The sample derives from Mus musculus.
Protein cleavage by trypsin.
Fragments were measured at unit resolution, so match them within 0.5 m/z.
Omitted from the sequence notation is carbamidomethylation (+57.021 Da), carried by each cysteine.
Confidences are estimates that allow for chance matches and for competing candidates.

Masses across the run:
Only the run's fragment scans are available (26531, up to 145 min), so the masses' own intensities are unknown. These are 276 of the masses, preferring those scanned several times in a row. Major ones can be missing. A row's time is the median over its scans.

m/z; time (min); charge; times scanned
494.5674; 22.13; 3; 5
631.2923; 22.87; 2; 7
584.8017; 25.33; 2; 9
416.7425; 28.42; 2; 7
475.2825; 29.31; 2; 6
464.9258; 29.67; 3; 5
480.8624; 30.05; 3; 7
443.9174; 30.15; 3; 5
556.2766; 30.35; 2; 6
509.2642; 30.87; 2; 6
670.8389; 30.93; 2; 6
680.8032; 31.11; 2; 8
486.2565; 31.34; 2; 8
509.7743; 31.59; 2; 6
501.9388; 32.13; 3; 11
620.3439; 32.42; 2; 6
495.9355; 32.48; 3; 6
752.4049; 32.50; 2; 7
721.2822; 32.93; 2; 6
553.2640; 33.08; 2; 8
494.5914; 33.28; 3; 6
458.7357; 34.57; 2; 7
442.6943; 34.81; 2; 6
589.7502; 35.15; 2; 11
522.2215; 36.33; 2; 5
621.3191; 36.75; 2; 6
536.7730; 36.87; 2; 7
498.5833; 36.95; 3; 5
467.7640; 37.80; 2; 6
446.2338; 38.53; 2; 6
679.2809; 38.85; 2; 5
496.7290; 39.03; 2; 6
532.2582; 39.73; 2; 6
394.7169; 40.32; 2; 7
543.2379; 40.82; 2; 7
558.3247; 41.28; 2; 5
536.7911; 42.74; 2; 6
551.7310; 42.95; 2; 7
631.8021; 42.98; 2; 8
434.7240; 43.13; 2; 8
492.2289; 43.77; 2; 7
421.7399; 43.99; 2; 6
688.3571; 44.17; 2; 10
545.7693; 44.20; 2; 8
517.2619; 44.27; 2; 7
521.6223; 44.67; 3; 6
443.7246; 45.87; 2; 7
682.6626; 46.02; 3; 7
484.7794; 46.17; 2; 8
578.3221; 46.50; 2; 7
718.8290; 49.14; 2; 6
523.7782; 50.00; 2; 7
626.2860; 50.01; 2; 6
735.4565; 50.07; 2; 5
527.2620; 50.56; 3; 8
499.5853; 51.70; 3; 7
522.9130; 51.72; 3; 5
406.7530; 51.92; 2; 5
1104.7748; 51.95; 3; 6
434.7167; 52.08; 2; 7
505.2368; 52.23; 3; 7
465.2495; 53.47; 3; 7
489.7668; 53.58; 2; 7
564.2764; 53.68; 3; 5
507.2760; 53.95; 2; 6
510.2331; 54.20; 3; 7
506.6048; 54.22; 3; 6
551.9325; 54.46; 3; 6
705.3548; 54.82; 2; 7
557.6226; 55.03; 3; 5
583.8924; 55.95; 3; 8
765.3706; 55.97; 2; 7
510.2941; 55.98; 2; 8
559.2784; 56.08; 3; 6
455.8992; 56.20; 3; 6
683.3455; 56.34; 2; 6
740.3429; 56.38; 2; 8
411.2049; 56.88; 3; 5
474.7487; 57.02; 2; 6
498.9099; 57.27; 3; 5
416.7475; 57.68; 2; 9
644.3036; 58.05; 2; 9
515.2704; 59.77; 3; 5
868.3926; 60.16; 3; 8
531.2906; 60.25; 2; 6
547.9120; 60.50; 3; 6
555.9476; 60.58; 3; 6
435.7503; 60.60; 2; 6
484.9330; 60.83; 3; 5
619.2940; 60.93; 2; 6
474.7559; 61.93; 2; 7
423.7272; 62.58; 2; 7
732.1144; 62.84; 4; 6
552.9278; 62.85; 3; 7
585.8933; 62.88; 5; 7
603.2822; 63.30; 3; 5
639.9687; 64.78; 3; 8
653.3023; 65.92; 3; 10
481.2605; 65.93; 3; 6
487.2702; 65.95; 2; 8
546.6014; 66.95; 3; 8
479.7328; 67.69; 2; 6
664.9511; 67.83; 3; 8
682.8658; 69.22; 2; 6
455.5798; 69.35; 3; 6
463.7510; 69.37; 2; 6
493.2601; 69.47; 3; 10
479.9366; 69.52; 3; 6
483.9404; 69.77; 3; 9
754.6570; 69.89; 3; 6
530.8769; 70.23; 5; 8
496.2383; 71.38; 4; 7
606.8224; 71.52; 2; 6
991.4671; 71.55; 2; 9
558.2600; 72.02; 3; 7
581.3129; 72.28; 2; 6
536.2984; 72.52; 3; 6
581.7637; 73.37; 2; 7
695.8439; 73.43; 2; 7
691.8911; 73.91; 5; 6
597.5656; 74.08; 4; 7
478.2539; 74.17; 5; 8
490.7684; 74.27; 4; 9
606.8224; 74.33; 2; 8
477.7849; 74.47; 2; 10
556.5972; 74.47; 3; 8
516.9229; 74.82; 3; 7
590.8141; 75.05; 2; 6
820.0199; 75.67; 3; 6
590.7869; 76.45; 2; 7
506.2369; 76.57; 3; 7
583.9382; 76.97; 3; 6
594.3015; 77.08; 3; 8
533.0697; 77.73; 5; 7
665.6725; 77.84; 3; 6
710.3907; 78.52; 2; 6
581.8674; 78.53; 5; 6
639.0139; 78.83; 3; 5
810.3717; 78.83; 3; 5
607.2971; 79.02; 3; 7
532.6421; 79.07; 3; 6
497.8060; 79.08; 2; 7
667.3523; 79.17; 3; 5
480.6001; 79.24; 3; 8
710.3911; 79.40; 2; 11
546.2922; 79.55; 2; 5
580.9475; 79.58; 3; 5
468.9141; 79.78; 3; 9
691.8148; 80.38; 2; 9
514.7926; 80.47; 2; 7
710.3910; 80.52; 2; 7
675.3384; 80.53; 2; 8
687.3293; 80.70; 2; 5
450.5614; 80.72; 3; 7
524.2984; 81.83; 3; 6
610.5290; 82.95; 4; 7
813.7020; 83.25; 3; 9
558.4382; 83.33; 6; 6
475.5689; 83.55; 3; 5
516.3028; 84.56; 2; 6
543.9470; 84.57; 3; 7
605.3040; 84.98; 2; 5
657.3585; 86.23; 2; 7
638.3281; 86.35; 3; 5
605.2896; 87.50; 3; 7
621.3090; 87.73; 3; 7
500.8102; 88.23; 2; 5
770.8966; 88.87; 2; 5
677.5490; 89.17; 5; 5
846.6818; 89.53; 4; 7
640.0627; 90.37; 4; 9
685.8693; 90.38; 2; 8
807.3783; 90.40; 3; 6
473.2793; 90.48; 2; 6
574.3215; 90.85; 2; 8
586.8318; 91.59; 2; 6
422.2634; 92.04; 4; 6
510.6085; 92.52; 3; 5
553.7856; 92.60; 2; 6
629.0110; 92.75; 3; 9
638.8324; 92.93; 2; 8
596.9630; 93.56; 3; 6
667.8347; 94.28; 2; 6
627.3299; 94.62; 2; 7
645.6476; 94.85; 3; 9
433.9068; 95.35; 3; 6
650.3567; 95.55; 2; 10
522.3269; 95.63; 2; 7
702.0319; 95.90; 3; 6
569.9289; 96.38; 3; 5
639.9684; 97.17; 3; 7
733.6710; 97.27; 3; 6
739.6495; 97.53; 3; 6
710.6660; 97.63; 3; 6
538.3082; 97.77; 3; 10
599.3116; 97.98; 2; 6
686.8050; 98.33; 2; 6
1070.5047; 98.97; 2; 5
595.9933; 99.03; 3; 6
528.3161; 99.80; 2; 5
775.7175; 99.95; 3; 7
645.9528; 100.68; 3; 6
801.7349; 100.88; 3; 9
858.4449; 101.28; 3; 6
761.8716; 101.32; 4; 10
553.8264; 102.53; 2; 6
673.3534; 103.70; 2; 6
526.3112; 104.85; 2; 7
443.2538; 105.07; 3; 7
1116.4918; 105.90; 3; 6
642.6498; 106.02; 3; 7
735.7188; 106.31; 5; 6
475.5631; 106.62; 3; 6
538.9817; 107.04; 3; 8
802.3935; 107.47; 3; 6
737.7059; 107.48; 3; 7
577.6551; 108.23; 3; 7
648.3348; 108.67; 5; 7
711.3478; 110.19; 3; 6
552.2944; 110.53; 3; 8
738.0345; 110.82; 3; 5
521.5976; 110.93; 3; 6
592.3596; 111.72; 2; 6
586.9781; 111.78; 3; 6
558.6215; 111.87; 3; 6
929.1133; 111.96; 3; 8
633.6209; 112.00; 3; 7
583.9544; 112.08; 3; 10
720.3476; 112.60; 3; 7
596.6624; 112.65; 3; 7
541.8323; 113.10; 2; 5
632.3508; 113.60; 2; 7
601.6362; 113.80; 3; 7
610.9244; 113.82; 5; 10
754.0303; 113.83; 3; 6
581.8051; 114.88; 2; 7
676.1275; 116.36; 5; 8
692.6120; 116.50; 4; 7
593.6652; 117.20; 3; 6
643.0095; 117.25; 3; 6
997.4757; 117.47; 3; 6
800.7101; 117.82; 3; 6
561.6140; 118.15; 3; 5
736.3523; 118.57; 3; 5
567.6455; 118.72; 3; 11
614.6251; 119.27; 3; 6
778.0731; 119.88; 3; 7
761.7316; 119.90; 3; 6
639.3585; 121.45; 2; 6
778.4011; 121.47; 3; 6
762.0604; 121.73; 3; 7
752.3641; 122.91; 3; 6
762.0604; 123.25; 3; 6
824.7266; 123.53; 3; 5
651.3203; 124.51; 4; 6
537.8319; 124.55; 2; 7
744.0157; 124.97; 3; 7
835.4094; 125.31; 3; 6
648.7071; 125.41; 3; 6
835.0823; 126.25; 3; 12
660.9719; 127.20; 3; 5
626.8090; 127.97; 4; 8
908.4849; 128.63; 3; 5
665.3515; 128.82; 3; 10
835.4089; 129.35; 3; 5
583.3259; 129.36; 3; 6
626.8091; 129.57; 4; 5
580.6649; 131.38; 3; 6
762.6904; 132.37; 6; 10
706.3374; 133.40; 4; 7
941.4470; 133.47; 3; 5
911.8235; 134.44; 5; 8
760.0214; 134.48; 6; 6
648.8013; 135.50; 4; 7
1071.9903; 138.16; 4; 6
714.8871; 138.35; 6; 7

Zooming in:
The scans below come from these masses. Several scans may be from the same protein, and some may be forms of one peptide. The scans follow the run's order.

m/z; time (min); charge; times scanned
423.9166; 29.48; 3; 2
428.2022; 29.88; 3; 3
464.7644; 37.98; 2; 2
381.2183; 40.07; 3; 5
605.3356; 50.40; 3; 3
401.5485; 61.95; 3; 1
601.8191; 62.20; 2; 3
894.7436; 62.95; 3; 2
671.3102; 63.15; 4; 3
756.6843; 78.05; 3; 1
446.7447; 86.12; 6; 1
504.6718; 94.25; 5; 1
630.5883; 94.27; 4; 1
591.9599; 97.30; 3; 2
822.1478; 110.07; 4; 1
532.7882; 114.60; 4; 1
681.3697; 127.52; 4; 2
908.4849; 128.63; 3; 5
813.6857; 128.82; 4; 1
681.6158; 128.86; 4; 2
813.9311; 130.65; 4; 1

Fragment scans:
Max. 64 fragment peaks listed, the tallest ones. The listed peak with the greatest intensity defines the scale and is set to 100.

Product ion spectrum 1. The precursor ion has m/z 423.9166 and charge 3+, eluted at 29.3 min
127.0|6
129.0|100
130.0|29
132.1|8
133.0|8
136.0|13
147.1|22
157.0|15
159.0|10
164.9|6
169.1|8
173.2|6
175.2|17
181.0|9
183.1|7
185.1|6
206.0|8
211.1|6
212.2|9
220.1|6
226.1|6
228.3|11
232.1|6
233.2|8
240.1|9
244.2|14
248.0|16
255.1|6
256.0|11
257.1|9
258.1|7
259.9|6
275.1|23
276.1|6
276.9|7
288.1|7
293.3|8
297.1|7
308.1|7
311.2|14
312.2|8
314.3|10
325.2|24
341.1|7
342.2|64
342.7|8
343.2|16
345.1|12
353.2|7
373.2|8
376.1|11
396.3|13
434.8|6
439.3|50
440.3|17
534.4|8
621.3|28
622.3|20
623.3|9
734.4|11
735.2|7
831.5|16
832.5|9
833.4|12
Rank 1: KVGGPPLSCVKK
Estimated probability: 99%
Not ruled out: none
Source protein: Lactotransferrin (Ltf, P08071)
Identified fragments:
y(1)-H2O: 129.0
b(4): 342.2
b(5): 439.3
y(5): 621.3
b(7)^2+ or b(4)-NH3: 325.2
y(2): 275.1
y(1): 147.1
b(5) 13C: 440.3
y(7): 831.5
y(5)^2+: 311.2
y(6): 734.4
b(2): 228.3
y(7) 13C: 832.5
y(4): 534.4
y(6) 13C: 735.2
b(2)-NH3: 211.1
b(5)^2+: 220.1

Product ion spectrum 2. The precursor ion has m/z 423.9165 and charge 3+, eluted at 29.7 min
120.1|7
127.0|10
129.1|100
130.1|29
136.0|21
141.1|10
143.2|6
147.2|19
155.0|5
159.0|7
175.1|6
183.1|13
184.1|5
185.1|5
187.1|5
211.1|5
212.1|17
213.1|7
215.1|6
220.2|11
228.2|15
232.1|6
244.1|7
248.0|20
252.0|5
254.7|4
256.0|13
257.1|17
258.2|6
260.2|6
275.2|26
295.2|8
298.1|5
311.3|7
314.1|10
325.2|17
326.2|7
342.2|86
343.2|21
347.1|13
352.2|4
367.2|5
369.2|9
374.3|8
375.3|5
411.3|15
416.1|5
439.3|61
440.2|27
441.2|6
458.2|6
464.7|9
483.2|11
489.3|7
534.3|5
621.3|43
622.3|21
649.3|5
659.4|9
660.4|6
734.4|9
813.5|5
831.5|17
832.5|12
The same precursor as scan 1 and at about the same time. Shared peaks include that scan's b(5)^2+, y(1), y(2), y(4), y(5), y(5)^2+, y(6) and y(7).
Rank 1: KVGGPPLSCVKK
Estimated probability: 99%
Not ruled out: none
Source protein: Lactotransferrin (Ltf, P08071)
Identified fragments:
y(1)-H2O: 129.1
b(4): 342.2
b(5): 439.3
y(5): 621.3
y(2): 275.2
y(5) 13C: 622.3
y(1): 147.2
b(7)^2+ or b(4)-NH3: 325.2
a(3) or y(2)-H2O: 257.1
y(7): 831.5
b(2): 228.2
a(5): 411.3
b(5)^2+: 220.2
y(6): 734.4
y(8)^2+: 464.7
y(3): 374.3
y(5)^2+: 311.3
b(3)^2+: 143.2
y(4): 534.3
b(7): 649.3

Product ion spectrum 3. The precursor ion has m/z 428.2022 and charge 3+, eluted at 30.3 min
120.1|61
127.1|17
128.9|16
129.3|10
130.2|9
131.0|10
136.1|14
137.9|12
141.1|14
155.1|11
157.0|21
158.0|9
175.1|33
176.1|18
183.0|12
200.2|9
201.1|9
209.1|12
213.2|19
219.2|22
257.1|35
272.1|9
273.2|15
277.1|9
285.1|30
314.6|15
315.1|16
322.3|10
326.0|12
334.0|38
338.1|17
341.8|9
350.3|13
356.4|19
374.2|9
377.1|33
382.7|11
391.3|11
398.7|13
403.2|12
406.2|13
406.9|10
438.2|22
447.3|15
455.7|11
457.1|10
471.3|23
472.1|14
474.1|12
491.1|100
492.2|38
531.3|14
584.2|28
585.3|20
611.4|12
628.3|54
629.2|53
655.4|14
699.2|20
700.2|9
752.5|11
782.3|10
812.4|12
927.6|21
Rank 1: HFADLAHNSDR
Estimated probability: 99%
Not ruled out: none
Source protein: C-X-C motif chemokine 15 (Cxcl15, Q9WVL7)
Identified fragments:
y(4): 491.1
immonium F: 120.1
y(5): 628.3
y(4) 13C: 492.2
a(2): 257.1
y(1): 175.1
y(3): 377.1
b(2): 285.1
b(5): 584.2
b(4): 471.3
y(1)-H2O: 157.0
y(8): 927.6
y(6): 699.2
b(3)-H2O: 338.1
y(5)^2+: 314.6
b(6): 655.4
y(6)^2+: 350.3
y(7): 812.4
y(7)^2+: 406.9
y(6) 13C: 700.2

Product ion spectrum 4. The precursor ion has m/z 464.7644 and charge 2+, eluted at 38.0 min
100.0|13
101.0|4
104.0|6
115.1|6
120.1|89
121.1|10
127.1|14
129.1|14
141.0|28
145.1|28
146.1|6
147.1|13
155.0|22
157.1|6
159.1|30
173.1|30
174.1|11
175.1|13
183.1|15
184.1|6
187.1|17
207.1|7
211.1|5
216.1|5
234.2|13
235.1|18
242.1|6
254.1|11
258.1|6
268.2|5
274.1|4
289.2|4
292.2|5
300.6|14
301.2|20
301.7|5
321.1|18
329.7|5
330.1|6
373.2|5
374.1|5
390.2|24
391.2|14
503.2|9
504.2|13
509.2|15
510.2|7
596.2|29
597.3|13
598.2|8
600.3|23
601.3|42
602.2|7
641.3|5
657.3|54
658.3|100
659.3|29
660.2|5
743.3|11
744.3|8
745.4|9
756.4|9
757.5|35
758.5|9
Rank 1: ATVGPITNR
Estimated probability: 99%
Not ruled out: none
Source protein: C-X-C motif chemokine 15 (Cxcl15, Q9WVL7)
Identified fragments:
y(6): 657.3
b(2): 173.1
a(2): 145.1
y(3): 390.2
y(5): 600.3
b(2)-H2O: 155.0
y(1): 175.1
b(3)-H2O: 254.1
y(4): 503.2
y(7): 756.4
y(1)-H2O: 157.1
y(3)-NH3: 373.2
y(2): 289.2

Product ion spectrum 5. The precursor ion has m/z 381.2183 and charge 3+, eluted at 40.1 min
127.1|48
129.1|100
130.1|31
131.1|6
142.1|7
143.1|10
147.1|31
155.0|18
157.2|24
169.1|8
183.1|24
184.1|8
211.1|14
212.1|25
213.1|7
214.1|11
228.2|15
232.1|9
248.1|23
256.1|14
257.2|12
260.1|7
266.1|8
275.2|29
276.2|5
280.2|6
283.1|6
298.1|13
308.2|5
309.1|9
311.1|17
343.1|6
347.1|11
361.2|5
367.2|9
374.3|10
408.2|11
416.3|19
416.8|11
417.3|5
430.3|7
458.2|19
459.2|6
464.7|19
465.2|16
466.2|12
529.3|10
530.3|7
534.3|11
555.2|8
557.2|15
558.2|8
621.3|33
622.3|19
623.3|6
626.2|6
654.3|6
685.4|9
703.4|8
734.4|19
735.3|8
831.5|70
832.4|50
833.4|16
Relative to scan 2, the neutral mass is about 128.09 Da lighter. The peaks in common include that scan's y(1), y(2), y(3), y(4), y(5), y(6), y(7) and y(8)^2+. Shifted by that mass: that scan's b(4) to 214.1 (b(3) here).
Rank 1: VGGPPLSCVKK
Estimated probability: 99%
Not ruled out: none
Source protein: Lactotransferrin (Ltf, P08071)
Identified fragments:
a(2) or y(1)-H2O: 129.1
y(7): 831.5
y(5): 621.3
y(1): 147.1
y(2): 275.2
b(2): 157.2
y(6): 734.4
y(7)^2+: 416.3
y(8)^2+: 464.7
b(4) or y(5)^2+: 311.1
b(3): 214.1
b(5): 408.2
y(4): 534.3
y(3): 374.3
y(6) 13C: 735.3
a(4): 283.1

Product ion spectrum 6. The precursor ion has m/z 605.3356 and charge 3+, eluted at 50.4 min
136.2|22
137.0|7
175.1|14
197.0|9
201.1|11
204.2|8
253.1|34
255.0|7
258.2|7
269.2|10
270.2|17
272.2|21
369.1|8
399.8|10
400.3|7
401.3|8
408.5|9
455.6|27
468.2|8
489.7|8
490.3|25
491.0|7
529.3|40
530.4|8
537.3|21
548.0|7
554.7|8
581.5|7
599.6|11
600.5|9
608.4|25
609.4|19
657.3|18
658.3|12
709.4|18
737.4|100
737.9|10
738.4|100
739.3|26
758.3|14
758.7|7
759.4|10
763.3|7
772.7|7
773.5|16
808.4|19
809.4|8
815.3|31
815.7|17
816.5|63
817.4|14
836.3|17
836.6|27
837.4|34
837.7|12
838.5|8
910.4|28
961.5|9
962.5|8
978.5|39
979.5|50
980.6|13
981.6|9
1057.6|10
Rank 1: LRPVAAEVYGTKEQPR
Estimated probability: 99%
Not ruled out: none
Source protein: Lactotransferrin (Ltf, P08071)
Identified fragments:
b(7): 737.4
y(4): 529.3
y(8): 978.5
b(2)-NH3: 253.1
y(7): 815.3
b(8): 836.6
b(6): 608.4
y(2): 272.2
b(5): 537.3
a(7): 709.4
y(5): 657.3
b(2): 270.2
y(6): 758.3
y(1): 175.1
p-H2O^3+: 599.6
b(5)^2+: 269.2
y(8)-NH3: 961.5
y(4) 13C: 530.4
y(8)^2+: 489.7
b(7)^2+: 369.1
y(2)-NH3: 255.0
y(3): 400.3

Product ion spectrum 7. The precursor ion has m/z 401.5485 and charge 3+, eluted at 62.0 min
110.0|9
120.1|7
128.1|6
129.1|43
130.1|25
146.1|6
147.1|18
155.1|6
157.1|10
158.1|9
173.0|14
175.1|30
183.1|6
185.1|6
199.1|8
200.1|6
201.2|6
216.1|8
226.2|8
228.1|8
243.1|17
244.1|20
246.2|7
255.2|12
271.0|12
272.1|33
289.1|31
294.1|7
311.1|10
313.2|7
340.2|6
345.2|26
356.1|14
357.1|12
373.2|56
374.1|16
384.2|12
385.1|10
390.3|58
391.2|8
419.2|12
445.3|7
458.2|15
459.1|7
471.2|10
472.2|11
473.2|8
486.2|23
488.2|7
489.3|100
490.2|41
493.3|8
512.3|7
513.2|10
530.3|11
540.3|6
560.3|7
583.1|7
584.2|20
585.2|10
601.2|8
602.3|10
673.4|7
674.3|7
Rank 1: QCIQAIVTNR
Estimated probability: 99%
Not ruled out: none
Source protein: Lactotransferrin (Ltf, P08071)
Identified fragments:
y(4): 489.3
y(3): 390.3
y(3)-NH3: 373.2
y(4) 13C: 490.2
y(2) or b(2): 289.1
y(1): 175.1
y(3)-NH3 13C: 374.1
b(8)^2+ or y(8)^2+: 458.2
b(3)-H2O: 384.2
b(4): 530.3
y(1)-H2O: 157.1
y(5): 602.3
b(5): 601.2
y(3) 13C: 391.2
b(4)-H2O: 512.3
y(6): 673.4

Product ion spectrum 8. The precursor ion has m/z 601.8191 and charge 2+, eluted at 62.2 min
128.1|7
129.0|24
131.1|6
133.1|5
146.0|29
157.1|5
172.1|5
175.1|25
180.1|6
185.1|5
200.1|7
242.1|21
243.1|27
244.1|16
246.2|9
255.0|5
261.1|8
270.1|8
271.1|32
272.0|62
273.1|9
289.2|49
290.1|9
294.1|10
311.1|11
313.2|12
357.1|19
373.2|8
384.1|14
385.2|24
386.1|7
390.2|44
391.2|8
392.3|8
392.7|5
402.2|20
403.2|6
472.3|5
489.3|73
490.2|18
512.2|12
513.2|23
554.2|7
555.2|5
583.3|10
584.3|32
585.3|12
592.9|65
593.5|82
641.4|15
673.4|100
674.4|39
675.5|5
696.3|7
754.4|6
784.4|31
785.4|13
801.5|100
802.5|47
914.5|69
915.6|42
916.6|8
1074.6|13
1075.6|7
Same neutral mass as scan 7, at another charge and at about the same time. The peaks in common include that scan's y(1), y(3), y(4) and y(6).
Rank 1: QCIQAIVTNR
Estimated probability: 99%
Not ruled out: none
Source protein: Lactotransferrin (Ltf, P08071)
Identified fragments:
y(7): 801.5
y(6): 673.4
y(4): 489.3
y(8): 914.5
p-H2O^2+: 592.9
b(2)-NH3: 272.0
y(2): 289.2
y(7) 13C: 802.5
y(3): 390.2
y(8) 13C: 915.6
y(6) 13C: 674.4
b(2)-H2O or y(2)-H2O: 271.1
b(5)-NH3: 584.3
y(7)-NH3: 784.4
y(1): 175.1
b(3)-NH3: 385.2
b(4)-NH3: 513.2
b(3): 402.2
y(4) 13C: 490.2
b(3)-H2O: 384.1
y(7)-NH3 13C: 785.4
y(9): 1074.6
b(4)-H2O: 512.2
b(5)-NH3 13C: 585.3
b(5)-H2O: 583.3
a(2): 261.1
y(3) 13C: 391.2
y(3)-NH3: 373.2
b(6)-H2O: 696.3
y(9) 13C: 1075.6
b(3)-NH3 13C: 386.1
b(3) 13C: 403.2
y(4)-NH3: 472.3
y(1)-H2O: 157.1

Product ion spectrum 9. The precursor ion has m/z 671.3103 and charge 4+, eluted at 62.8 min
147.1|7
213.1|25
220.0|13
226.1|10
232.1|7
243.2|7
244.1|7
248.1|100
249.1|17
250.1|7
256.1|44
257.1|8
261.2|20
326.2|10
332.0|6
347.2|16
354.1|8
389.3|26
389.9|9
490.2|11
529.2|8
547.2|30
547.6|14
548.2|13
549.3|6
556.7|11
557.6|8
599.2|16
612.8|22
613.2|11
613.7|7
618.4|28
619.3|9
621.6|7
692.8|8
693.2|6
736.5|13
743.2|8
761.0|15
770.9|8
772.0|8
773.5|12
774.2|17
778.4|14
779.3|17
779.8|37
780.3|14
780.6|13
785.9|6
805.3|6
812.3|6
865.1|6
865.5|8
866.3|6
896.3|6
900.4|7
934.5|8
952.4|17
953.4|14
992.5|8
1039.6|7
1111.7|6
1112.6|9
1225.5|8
Rank 1: SCVPGAQKDRFPNLCSSCAGTGANK
Estimated probability: 99%
Not ruled out: none
Source protein: Lactotransferrin (Ltf, P08071)
Identified fragments:
b(2): 248.1
y(22)^3+: 779.8
y(6): 547.2
y(7): 618.4
y(4): 389.3
y(2): 261.2
y(10): 952.4
b(3): 347.2
y(8): 778.4
a(2): 220.0
y(11)^2+: 556.7
y(5): 490.2
y(11): 1112.6
y(7) 13C: 619.3
y(8)^2+: 389.9
y(9): 865.5
y(12): 1225.5
y(10)-H2O: 934.5
y(2)-H2O: 243.2
y(1): 147.1
b(16)-H2O^2+: 900.4
b(14)^2+: 785.9

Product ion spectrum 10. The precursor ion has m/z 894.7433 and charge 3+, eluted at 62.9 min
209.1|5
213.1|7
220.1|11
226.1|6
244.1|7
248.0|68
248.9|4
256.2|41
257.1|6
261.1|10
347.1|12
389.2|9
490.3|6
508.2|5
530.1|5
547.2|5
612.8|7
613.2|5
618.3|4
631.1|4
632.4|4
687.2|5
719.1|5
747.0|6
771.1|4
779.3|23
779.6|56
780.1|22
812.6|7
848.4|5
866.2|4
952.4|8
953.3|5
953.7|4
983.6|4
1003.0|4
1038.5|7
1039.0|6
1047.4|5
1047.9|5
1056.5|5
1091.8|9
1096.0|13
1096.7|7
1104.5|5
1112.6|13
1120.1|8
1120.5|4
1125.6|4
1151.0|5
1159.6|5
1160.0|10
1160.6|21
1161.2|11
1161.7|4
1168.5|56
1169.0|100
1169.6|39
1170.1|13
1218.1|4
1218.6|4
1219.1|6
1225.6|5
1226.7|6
The same neutral mass as scan 9, at another charge and at about the same time. Shared peaks include that scan's y(4), y(5), y(6), y(7), y(10), y(11), y(12) and y(22)^3+.
Rank 1: SCVPGAQKDRFPNLCSSCAGTGANK
Estimated probability: 99%
Not ruled out: none
Source protein: Lactotransferrin (Ltf, P08071)
Identified fragments:
y(22)^2+: 1169.0
b(2): 248.0
y(22)^3+: 779.6
y(11): 1112.6
b(3): 347.1
a(2): 220.1
y(22)-NH3^2+ or y(22)-H2O^2+: 1160.0
y(2): 261.1
y(4): 389.2
y(20)^2+: 1091.8
y(10): 952.4
y(21)^2+: 1120.1
y(2)-NH3: 244.1
y(5): 490.3
y(6): 547.2
y(10) 13C: 953.3
y(12): 1225.6
y(23)^2+: 1218.1
y(7): 618.3

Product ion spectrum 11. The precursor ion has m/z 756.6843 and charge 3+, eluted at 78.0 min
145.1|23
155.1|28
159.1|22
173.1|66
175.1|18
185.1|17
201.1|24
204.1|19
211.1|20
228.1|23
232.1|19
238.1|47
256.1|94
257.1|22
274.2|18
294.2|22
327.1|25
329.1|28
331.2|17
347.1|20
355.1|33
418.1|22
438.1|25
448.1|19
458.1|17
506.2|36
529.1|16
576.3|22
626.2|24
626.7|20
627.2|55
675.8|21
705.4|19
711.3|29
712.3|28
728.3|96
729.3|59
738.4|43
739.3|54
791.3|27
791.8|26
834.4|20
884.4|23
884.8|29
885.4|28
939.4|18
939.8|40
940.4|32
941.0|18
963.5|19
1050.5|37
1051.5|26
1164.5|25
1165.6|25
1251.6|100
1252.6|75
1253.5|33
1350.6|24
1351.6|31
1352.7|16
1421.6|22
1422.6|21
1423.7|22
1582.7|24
Rank 1: ATTVQWCAVSNSEEEKCLR
Estimated probability: 99%
Not ruled out: none
Source protein: Lactotransferrin (Ltf, P08071)
Identified fragments:
y(10): 1251.6
b(3)-H2O: 256.1
y(10) 13C: 1252.6
b(2): 173.1
y(8): 1050.5
b(4)-H2O: 355.1
y(14)^2+: 884.8
y(12)^2+: 711.3
b(2)-H2O: 155.1
y(13)^2+: 791.3
y(8) 13C: 1051.5
y(9): 1164.5
y(10)^2+: 626.2
y(11): 1350.6
a(2): 145.1
immonium W: 159.1
y(10)^3+ or y(6)^2+: 418.1
y(4): 576.3
y(12): 1421.6
y(12) 13C: 1422.6
y(11)^2+: 675.8
y(6): 834.4
y(5): 705.4
y(3): 448.1
y(7): 963.5
y(1): 175.1
b(3): 274.2

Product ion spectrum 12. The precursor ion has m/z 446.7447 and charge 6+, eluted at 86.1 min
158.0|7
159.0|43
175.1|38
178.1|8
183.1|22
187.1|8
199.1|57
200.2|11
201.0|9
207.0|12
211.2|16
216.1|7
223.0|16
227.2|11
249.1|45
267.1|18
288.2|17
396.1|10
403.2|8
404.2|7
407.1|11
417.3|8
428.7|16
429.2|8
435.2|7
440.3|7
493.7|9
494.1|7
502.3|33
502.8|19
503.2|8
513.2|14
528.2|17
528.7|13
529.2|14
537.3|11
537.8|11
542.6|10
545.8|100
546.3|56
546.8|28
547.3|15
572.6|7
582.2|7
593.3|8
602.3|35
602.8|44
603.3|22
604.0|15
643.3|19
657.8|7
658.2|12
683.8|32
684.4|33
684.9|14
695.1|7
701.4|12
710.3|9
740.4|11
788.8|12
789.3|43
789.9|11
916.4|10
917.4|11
Rank 1: LLYSVEHEKPLYLSFGRPENKR
Estimated probability: 99%
Not ruled out: none
Source protein: C-X-C motif chemokine 15 (Cxcl15, Q9WVL7)
Identified fragments:
y(9)^2+: 545.8
a(2): 199.1
y(4): 546.3
y(13)^2+: 789.3
y(1): 175.1
y(10)^2+: 602.3
y(8)^2+: 502.3
y(11)^2+: 683.8
y(5): 643.3
y(4)-H2O: 528.2
y(7)^2+: 428.7
b(2): 227.2
y(15)^2+: 917.4
y(12)^2+: 740.4
y(3): 417.3
y(1)-NH3: 158.0
y(12)^3+: 494.1
y(16)^3+: 657.8

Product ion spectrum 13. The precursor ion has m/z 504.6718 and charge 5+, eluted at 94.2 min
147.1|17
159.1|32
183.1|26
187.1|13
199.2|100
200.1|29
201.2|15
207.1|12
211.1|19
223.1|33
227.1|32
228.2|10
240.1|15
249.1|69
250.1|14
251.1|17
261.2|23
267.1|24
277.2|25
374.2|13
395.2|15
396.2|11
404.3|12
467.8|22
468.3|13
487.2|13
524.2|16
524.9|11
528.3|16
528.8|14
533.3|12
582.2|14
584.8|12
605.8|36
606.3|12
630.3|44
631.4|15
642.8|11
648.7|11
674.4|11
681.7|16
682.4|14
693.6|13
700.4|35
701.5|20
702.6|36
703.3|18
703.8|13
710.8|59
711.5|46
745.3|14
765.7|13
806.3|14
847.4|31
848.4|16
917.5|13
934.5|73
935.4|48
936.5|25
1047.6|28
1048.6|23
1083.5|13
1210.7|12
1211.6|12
Against scan 12, this peptide measures about 156.10 Da lighter. Shared peaks include that scan's b(2). Shifted by that mass, divided by the ion's charge: that scan's y(3) to 261.2 (y(2) here), y(5) to 487.2 (y(4) here), y(9)^2+ to 467.8 (y(8)^2+ here).
Rank 1: LLYSVEHEKPLYLSFGRPENK
Estimated probability: 99%
Not ruled out: none
Source protein: C-X-C motif chemokine 15 (Cxcl15, Q9WVL7)
Identified fragments:
a(2): 199.2
y(8): 934.5
y(8) 13C: 935.4
y(10)^2+ or y(15)^3+: 605.8
y(6): 700.4
b(2): 227.1
y(7): 847.4
y(9): 1047.6
y(9) 13C: 1048.6
y(2): 261.2
y(8)^2+: 467.8
y(6) 13C: 701.5
y(1): 147.1
y(7) 13C: 848.4
y(8)-NH3: 917.5
y(4): 487.2
y(10): 1210.7

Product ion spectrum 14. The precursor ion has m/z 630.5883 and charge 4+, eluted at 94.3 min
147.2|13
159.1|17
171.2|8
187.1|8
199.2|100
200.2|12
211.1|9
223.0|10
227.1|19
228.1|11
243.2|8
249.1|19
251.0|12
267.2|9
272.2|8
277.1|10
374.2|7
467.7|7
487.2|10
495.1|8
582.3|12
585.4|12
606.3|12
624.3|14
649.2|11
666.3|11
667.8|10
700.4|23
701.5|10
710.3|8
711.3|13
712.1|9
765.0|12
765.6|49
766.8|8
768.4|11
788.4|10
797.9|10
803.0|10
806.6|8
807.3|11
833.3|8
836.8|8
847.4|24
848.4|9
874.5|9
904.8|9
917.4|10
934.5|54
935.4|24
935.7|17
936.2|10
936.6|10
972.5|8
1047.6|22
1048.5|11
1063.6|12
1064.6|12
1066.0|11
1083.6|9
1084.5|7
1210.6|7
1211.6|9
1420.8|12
The same neutral mass as scan 13, at another charge and at about the same time. Shared peaks include scan 13's y(1), y(4), y(6), y(7), y(8), y(8)^2+, y(9) and y(10).
Rank 1: LLYSVEHEKPLYLSFGRPENK
Estimated probability: 99%
Not ruled out: none
Source protein: C-X-C motif chemokine 15 (Cxcl15, Q9WVL7)
Identified fragments:
a(2): 199.2
y(8): 934.5
y(7): 847.4
y(8) 13C: 935.4
y(6): 700.4
y(9): 1047.6
b(2): 227.1
y(1): 147.2
y(12): 1420.8
y(9) 13C: 1048.5
y(18)^2+ or b(18)^2+: 1066.0
y(4): 487.2
y(20)^3+: 803.0
y(6) 13C: 701.5
y(7) 13C: 848.4
y(16)^2+: 972.5
y(2)-H2O: 243.2
b(14)^2+: 836.8
y(8)^2+: 467.7
y(10): 1210.6

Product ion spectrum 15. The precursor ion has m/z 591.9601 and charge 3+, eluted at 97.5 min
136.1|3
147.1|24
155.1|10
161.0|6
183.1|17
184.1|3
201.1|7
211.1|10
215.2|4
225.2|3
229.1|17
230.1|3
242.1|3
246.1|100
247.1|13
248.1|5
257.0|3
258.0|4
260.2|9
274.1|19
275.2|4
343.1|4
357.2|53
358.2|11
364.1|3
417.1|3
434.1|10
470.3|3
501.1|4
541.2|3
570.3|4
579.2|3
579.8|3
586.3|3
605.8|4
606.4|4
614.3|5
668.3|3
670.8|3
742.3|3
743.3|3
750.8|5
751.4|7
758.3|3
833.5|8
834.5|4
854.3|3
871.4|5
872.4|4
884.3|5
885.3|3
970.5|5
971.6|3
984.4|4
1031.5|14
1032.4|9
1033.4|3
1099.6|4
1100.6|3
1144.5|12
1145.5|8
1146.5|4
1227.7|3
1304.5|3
Rank 1: CLCIQEHSEFIPLK
Estimated probability: 99%
Not ruled out: none
Source protein: C-X-C motif chemokine 15 (Cxcl15, Q9WVL7)
Identified fragments:
a(2): 246.1
y(3): 357.2
y(1): 147.1
b(2): 274.1
y(3) 13C: 358.2
b(3): 434.1
y(2): 260.2
y(7): 833.5
y(10)^2+: 614.3
y(12)^2+: 750.8
y(8): 970.5
y(9): 1099.6
y(7) 13C: 834.5
b(9)-H2O^2+: 570.3
y(9) 13C: 1100.6
b(9)^2+: 579.2
y(4): 470.3
y(2)-H2O: 242.1
y(10): 1227.7
b(10): 1304.5
y(11)^2+: 670.8
y(8) 13C: 971.6

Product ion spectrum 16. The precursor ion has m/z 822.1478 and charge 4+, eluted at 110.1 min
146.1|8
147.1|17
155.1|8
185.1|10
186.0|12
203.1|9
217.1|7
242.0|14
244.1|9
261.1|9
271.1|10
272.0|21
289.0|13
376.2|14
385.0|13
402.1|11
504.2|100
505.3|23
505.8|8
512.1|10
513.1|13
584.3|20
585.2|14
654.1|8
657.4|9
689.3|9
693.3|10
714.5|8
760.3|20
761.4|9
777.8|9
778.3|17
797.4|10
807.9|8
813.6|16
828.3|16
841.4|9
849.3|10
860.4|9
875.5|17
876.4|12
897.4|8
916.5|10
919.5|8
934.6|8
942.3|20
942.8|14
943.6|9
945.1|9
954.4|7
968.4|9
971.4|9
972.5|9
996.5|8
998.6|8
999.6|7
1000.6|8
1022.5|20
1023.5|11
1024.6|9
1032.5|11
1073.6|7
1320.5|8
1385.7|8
Rank 1: QCIQAIVTNRADAM[Oxidation]TLDGGTMFDAGKPPYK
Estimated probability: 55%
Not ruled out: QCIQAIVTNRADAMTLDGGTM[Oxidation]FDAGKPPYK 35%
The fragments leave the site open.
Source protein: Lactotransferrin (Ltf, P08071)
Identified fragments for the leading candidate:
y(4): 504.2
y(4) 13C: 505.3
b(2)-NH3: 272.0
b(5)-NH3: 584.3
y(7): 760.3
y(9): 1022.5
y(1): 147.1
y(8): 875.5
b(2): 289.0
y(8) 13C: 876.4
b(3): 402.1
y(9) 13C: 1023.5
y(16)^2+: 849.3
b(2)-H2O: 271.1
b(4)-H2O or y(9)^2+: 512.1
y(7) 13C: 761.4
y(6): 689.3
a(2): 261.1
y(26)^3+: 919.5
b(6): 714.5

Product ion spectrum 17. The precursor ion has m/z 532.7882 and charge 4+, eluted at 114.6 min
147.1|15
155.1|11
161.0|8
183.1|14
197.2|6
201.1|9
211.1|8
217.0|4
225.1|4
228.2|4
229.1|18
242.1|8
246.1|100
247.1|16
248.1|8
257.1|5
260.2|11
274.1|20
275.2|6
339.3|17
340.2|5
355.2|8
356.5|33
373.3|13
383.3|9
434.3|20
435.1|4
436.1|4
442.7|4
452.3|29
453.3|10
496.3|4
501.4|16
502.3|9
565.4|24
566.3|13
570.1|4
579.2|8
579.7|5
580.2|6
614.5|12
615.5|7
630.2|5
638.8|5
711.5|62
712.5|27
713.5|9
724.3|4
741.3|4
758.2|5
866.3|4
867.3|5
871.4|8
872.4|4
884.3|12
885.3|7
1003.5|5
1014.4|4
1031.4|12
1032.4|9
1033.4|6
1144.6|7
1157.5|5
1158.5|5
Compared with scan 15, the neutral mass is about 354.27 Da heavier. The peaks in common include scan 15's b(2), b(3), b(9)^2+, y(1) and y(2). Moved by the same mass: that scan's y(3) to 711.5 (y(6) here).
Rank 1: CLCIQEHSEFIPLKLIK
Estimated probability: 99%
Not ruled out: none
Source protein: C-X-C motif chemokine 15 (Cxcl15, Q9WVL7)
Identified fragments:
a(2): 246.1
y(6): 711.5
y(6)^2+: 356.5
y(6) 13C: 712.5
b(3): 434.3
b(2): 274.1
y(4): 501.4
y(1): 147.1
y(3): 373.3
y(5): 614.5
y(2): 260.2
b(9)^2+: 579.2
y(3)-H2O: 355.2
b(9): 1157.5
b(3) 13C: 435.1

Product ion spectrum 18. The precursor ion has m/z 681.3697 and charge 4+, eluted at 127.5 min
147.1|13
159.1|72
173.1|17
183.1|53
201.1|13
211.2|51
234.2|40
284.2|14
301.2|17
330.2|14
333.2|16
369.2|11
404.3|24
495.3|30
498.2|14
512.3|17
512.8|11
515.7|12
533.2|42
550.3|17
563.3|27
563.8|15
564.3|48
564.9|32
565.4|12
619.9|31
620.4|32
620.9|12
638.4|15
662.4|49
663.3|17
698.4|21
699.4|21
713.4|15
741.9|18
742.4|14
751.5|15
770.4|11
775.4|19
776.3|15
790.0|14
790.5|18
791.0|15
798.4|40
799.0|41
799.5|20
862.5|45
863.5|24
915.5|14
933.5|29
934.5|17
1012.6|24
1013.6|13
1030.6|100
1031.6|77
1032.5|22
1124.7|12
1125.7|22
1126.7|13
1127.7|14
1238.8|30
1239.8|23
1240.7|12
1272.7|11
Rank 1: IPIGTLRPYLNWNGPPASLEEAVSK
Estimated probability: 99%
Not ruled out: none
Source protein: Lactotransferrin (Ltf, P08071)
Identified fragments:
y(10): 1030.6
y(10) 13C: 1031.6
immonium W: 159.1
a(2): 183.1
b(2): 211.2
y(6): 662.4
y(11)^2+: 564.3
y(8): 862.5
y(5): 533.2
b(14)^2+: 798.4
y(2): 234.2
b(11)^2+: 619.9
b(11): 1238.8
y(9): 933.5
y(4): 404.3
y(10)-H2O: 1012.6
y(8) 13C: 863.5
b(11) 13C: 1239.8
y(7): 775.4
y(9) 13C: 934.5
y(6) 13C: 663.3
y(3): 333.2
b(7): 751.5
y(15)-H2O^2+: 791.0
y(9)-H2O: 915.5
y(11): 1127.7
y(1): 147.1
b(10): 1124.7

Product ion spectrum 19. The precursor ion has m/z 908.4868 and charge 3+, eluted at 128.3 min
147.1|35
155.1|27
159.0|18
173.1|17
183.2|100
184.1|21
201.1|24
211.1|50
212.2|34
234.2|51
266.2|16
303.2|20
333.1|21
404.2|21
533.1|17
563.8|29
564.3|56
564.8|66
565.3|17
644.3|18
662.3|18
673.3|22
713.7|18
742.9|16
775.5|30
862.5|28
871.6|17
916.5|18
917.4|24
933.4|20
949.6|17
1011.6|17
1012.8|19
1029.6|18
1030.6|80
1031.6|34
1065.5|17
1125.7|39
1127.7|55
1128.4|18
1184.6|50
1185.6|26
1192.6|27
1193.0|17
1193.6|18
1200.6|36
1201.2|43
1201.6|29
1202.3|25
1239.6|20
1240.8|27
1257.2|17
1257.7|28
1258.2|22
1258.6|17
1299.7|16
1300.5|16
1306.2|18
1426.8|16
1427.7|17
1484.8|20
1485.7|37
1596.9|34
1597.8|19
Rank 1: IPIGTLRPYLN[Deamidated]WNGPPASLEEAVSK
Estimated probability: 40%
Not ruled out: IPIGTLRPYLNWN[Deamidated]GPPASLEEAVSK 35%
The fragments leave the site open.
Source protein: Lactotransferrin (Ltf, P08071), if the peptide is right
Identified fragments for the leading candidate:
a(2): 183.2
y(10): 1030.6
y(11)^2+: 564.3
y(11): 1127.7
y(2): 234.2
y(12): 1184.6
b(2): 211.1
y(22)^2+: 1200.6
y(1): 147.1
b(14): 1596.9
y(7): 775.5
y(8): 862.5
y(12) 13C: 1185.6
y(4): 404.2
y(3): 333.1
y(9): 933.4
y(14): 1484.8
b(14) 13C: 1597.8
y(6)-H2O: 644.3
b(12)^2+: 713.7
y(6): 662.3
y(9)-NH3: 916.5
immonium W: 159.0
b(9): 1011.6
y(23)^2+: 1257.2
y(19)^2+: 1065.5
y(14)^2+: 742.9

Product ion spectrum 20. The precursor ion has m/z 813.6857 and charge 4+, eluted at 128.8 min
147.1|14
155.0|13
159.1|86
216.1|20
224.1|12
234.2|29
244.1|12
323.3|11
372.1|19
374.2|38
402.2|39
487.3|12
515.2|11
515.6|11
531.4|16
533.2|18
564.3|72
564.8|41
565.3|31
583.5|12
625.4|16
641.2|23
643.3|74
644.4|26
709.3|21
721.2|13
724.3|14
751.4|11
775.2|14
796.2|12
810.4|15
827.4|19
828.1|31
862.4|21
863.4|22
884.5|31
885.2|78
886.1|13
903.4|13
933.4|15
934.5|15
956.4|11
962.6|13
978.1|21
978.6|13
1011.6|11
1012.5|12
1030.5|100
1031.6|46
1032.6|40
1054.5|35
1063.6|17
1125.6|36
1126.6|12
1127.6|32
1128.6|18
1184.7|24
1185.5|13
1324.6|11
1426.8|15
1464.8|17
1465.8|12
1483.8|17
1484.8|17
Relative to scan 18, this peptide measures about 529.26 Da heavier. The peaks in common include that scan's y(1), y(2), y(5), y(8), y(9), y(10), y(11) and y(11)^2+. Moved by the same mass, divided by the ion's charge: that scan's b(11)^2+ to 884.5 (b(16)^2+ here).
Rank 1: SAGWKIPIGTLRPYLNWNGPPASLEEAVSK
Estimated probability: 99%
Not ruled out: none
Source protein: Lactotransferrin (Ltf, P08071)
Identified fragments:
y(10): 1030.5
b(6): 643.3
y(11)^2+: 564.3
y(10) 13C: 1031.6
b(4): 402.2
a(4): 374.2
y(11): 1127.6
b(16)^2+: 884.5
y(2): 234.2
b(6) 13C: 644.4
y(12): 1184.7
b(12)^2+: 641.2
y(8): 862.4
b(19)^3+: 709.3
b(3): 216.1
b(15)^2+: 827.4
y(5): 533.2
y(11) 13C: 1128.6
y(14): 1484.8
b(6)-H2O: 625.4
y(9): 933.4
y(1): 147.1
y(12) 13C: 1185.5
y(10)-H2O: 1012.5
b(10): 1011.6

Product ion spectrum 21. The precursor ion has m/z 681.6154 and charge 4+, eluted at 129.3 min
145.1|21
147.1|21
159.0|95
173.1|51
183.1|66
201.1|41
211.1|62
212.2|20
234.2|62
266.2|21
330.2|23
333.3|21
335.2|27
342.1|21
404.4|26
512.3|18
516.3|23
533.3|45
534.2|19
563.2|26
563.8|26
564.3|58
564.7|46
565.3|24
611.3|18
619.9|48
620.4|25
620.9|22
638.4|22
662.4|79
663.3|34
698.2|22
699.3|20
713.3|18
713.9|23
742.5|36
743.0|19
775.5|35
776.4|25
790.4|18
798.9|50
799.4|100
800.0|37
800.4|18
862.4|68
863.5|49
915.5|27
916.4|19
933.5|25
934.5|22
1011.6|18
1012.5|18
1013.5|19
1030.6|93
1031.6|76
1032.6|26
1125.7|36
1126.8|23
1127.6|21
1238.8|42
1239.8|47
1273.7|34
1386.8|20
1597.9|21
Rank 1: IPIGTLRPYLN[Deamidated]WNGPPASLEEAVSK
Estimated probability: 35%
Not ruled out: IPIGTLRPYLNWN[Deamidated]GPPASLEEAVSK 35%
The fragments leave the site open.
Source protein: Lactotransferrin (Ltf, P08071), if the peptide is right
Identified fragments for the leading candidate:
b(14)^2+: 799.4
immonium W: 159.0
y(10): 1030.6
y(6): 662.4
y(8): 862.4
a(2): 183.1
y(2): 234.2
b(2): 211.1
y(11)^2+: 564.3
y(8) 13C: 863.5
b(11): 1239.8
y(5): 533.3
y(7): 775.5
y(6) 13C: 663.3
y(9)-H2O: 915.5
y(4): 404.4
b(10)^2+: 563.2
b(11)^2+: 620.4
y(9): 933.5
b(12)^2+: 713.9
y(1): 147.1
y(3): 333.3
y(5) 13C: 534.2
y(14)^2+: 743.0
y(9)-H2O 13C: 916.4
y(10)-NH3: 1013.5
b(9): 1011.6

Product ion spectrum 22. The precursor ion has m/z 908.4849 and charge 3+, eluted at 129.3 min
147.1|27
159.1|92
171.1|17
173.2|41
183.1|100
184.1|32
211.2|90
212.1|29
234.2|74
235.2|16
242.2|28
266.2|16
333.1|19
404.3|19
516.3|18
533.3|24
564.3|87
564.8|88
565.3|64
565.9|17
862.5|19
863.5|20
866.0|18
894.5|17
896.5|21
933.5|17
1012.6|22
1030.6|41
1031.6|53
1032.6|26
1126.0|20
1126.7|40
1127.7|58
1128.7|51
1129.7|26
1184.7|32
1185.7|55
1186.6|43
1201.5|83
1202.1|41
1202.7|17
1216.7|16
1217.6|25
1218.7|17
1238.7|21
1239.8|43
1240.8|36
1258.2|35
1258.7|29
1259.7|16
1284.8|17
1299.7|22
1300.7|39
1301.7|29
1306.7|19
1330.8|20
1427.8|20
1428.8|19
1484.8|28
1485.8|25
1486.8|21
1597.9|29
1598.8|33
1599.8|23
Relative to scan 18, the neutral mass is about 0.98 Da heavier. Shared peaks include scan 18's y(3), y(4), y(5), y(8), y(9), y(10), y(11) and y(11)^2+.
Rank 1: IPIGTLRPYLNWN[Deamidated]GPPASLEEAVSK
Estimated probability: 70%
Not ruled out: IPIGTLRPYLN[Deamidated]WNGPPASLEEAVSK 5%; IPIGTLR[Deamidated]PYLNWNGPPASLEEAVSK 5%
The fragments leave the site open.
Source protein: Lactotransferrin (Ltf, P08071)
Identified fragments for the leading candidate:
a(2): 183.1
immonium W: 159.1
b(2): 211.2
y(11)^2+: 564.3
y(2): 234.2
y(11): 1127.7
b(19)^2+: 1031.6
y(11) 13C: 1128.7
y(10): 1030.6
y(12): 1184.7
y(1): 147.1
y(5): 533.3
y(10)-H2O: 1012.6
y(13): 1299.7
b(11): 1238.7
b(16)^2+: 896.5
y(4): 404.3
y(8): 862.5
y(3): 333.1
y(5)-NH3 or y(10)^2+: 516.3
y(9): 933.5

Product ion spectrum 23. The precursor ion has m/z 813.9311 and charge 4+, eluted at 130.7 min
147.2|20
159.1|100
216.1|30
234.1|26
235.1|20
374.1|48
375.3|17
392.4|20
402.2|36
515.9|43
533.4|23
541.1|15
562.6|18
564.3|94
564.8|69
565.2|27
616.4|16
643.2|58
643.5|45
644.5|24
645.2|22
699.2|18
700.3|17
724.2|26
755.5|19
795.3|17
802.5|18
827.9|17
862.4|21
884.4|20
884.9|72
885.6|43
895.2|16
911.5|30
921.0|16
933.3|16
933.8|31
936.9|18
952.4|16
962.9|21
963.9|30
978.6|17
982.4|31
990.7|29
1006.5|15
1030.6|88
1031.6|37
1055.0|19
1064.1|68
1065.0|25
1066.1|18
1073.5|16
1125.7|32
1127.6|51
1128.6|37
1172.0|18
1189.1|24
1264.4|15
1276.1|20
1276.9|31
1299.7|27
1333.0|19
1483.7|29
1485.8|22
Against scan 20, the neutral mass is about 0.98 Da heavier. Recurring here: scan 20's b(16)^2+, y(1), y(2), y(5), y(8), y(10), y(11) and y(11)^2+.
Rank 1: SAGWKIPIGTLRPYLNWN[Deamidated]GPPASLEEAVSK
Estimated probability: 60%
Not ruled out: SAGWKIPIGTLRPYLN[Deamidated]WNGPPASLEEAVSK 20%; SAGWKIPIGTLR[Deamidated]PYLNWNGPPASLEEAVSK 5%
The fragments leave the site open.
Source protein: Lactotransferrin (Ltf, P08071)
Identified fragments for the leading candidate:
y(11)^2+: 564.3
y(10): 1030.6
b(16)^2+: 884.9
y(11): 1127.6
y(10)^2+: 515.9
y(11) 13C: 1128.6
y(10) 13C: 1031.6
b(4): 402.2
b(3): 216.1
y(13): 1299.7
y(2): 234.1
y(5): 533.4
y(14): 1485.8
y(6)-NH3: 645.2
y(8): 862.4
y(1): 147.2
b(19)-NH3^2+ or b(19)-H2O^2+: 1055.0
y(21)^2+: 1172.0
b(15)^2+: 827.9

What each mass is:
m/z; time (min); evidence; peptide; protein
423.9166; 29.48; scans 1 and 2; KVGGPPLSCVKK; Ltf
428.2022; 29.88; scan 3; HFADLAHNSDR; Cxcl15
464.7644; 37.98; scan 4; ATVGPITNR; Cxcl15
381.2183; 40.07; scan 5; VGGPPLSCVKK; Ltf
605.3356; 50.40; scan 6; LRPVAAEVYGTKEQPR; Ltf
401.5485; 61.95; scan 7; QCIQAIVTNR; Ltf
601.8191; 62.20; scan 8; QCIQAIVTNR; Ltf
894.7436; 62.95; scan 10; SCVPGAQKDRFPNLCSSCAGTGANK; Ltf
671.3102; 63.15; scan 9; SCVPGAQKDRFPNLCSSCAGTGANK; Ltf
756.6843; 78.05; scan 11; ATTVQWCAVSNSEEEKCLR; Ltf
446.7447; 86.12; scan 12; LLYSVEHEKPLYLSFGRPENKR; Cxcl15
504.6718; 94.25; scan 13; LLYSVEHEKPLYLSFGRPENK; Cxcl15
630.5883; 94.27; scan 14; LLYSVEHEKPLYLSFGRPENK; Cxcl15
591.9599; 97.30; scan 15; CLCIQEHSEFIPLK; Cxcl15
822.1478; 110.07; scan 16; QCIQAIVTNRADAM[Oxidation]TLDGGTMFDAGKPPYK (site uncertain); Ltf
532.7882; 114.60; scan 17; CLCIQEHSEFIPLKLIK; Cxcl15
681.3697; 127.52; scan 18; IPIGTLRPYLNWNGPPASLEEAVSK; Ltf
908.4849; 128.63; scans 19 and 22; IPIGTLRPYLNWN[Deamidated]GPPASLEEAVSK (site uncertain); Ltf
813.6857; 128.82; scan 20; SAGWKIPIGTLRPYLNWNGPPASLEEAVSK; Ltf
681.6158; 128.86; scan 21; IPIGTLRPYLN[Deamidated]WNGPPASLEEAVSK (only a guess); Ltf, if the peptide is right
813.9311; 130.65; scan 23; SAGWKIPIGTLRPYLNWN[Deamidated]GPPASLEEAVSK (site uncertain); Ltf

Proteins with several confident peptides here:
- Scans 1, 2, 5, 6, 7, 8, 9, 10, 11, 16, 18, 20, 22 and 23: 9 peptides of Lactotransferrin (Ltf, P08071). These scans cover residues 21-39, 46-57, 62-107, 140-169 and 174-198 of its 707 residues. Scans 19 and 21 may belong here too.
- Scans 3, 4, 12, 13, 14, 15 and 17: 6 peptides of C-X-C motif chemokine 15 (Cxcl15, Q9WVL7). These scans cover residues 30-46, 83-91, 108-129 and 141-151 of its 167 residues.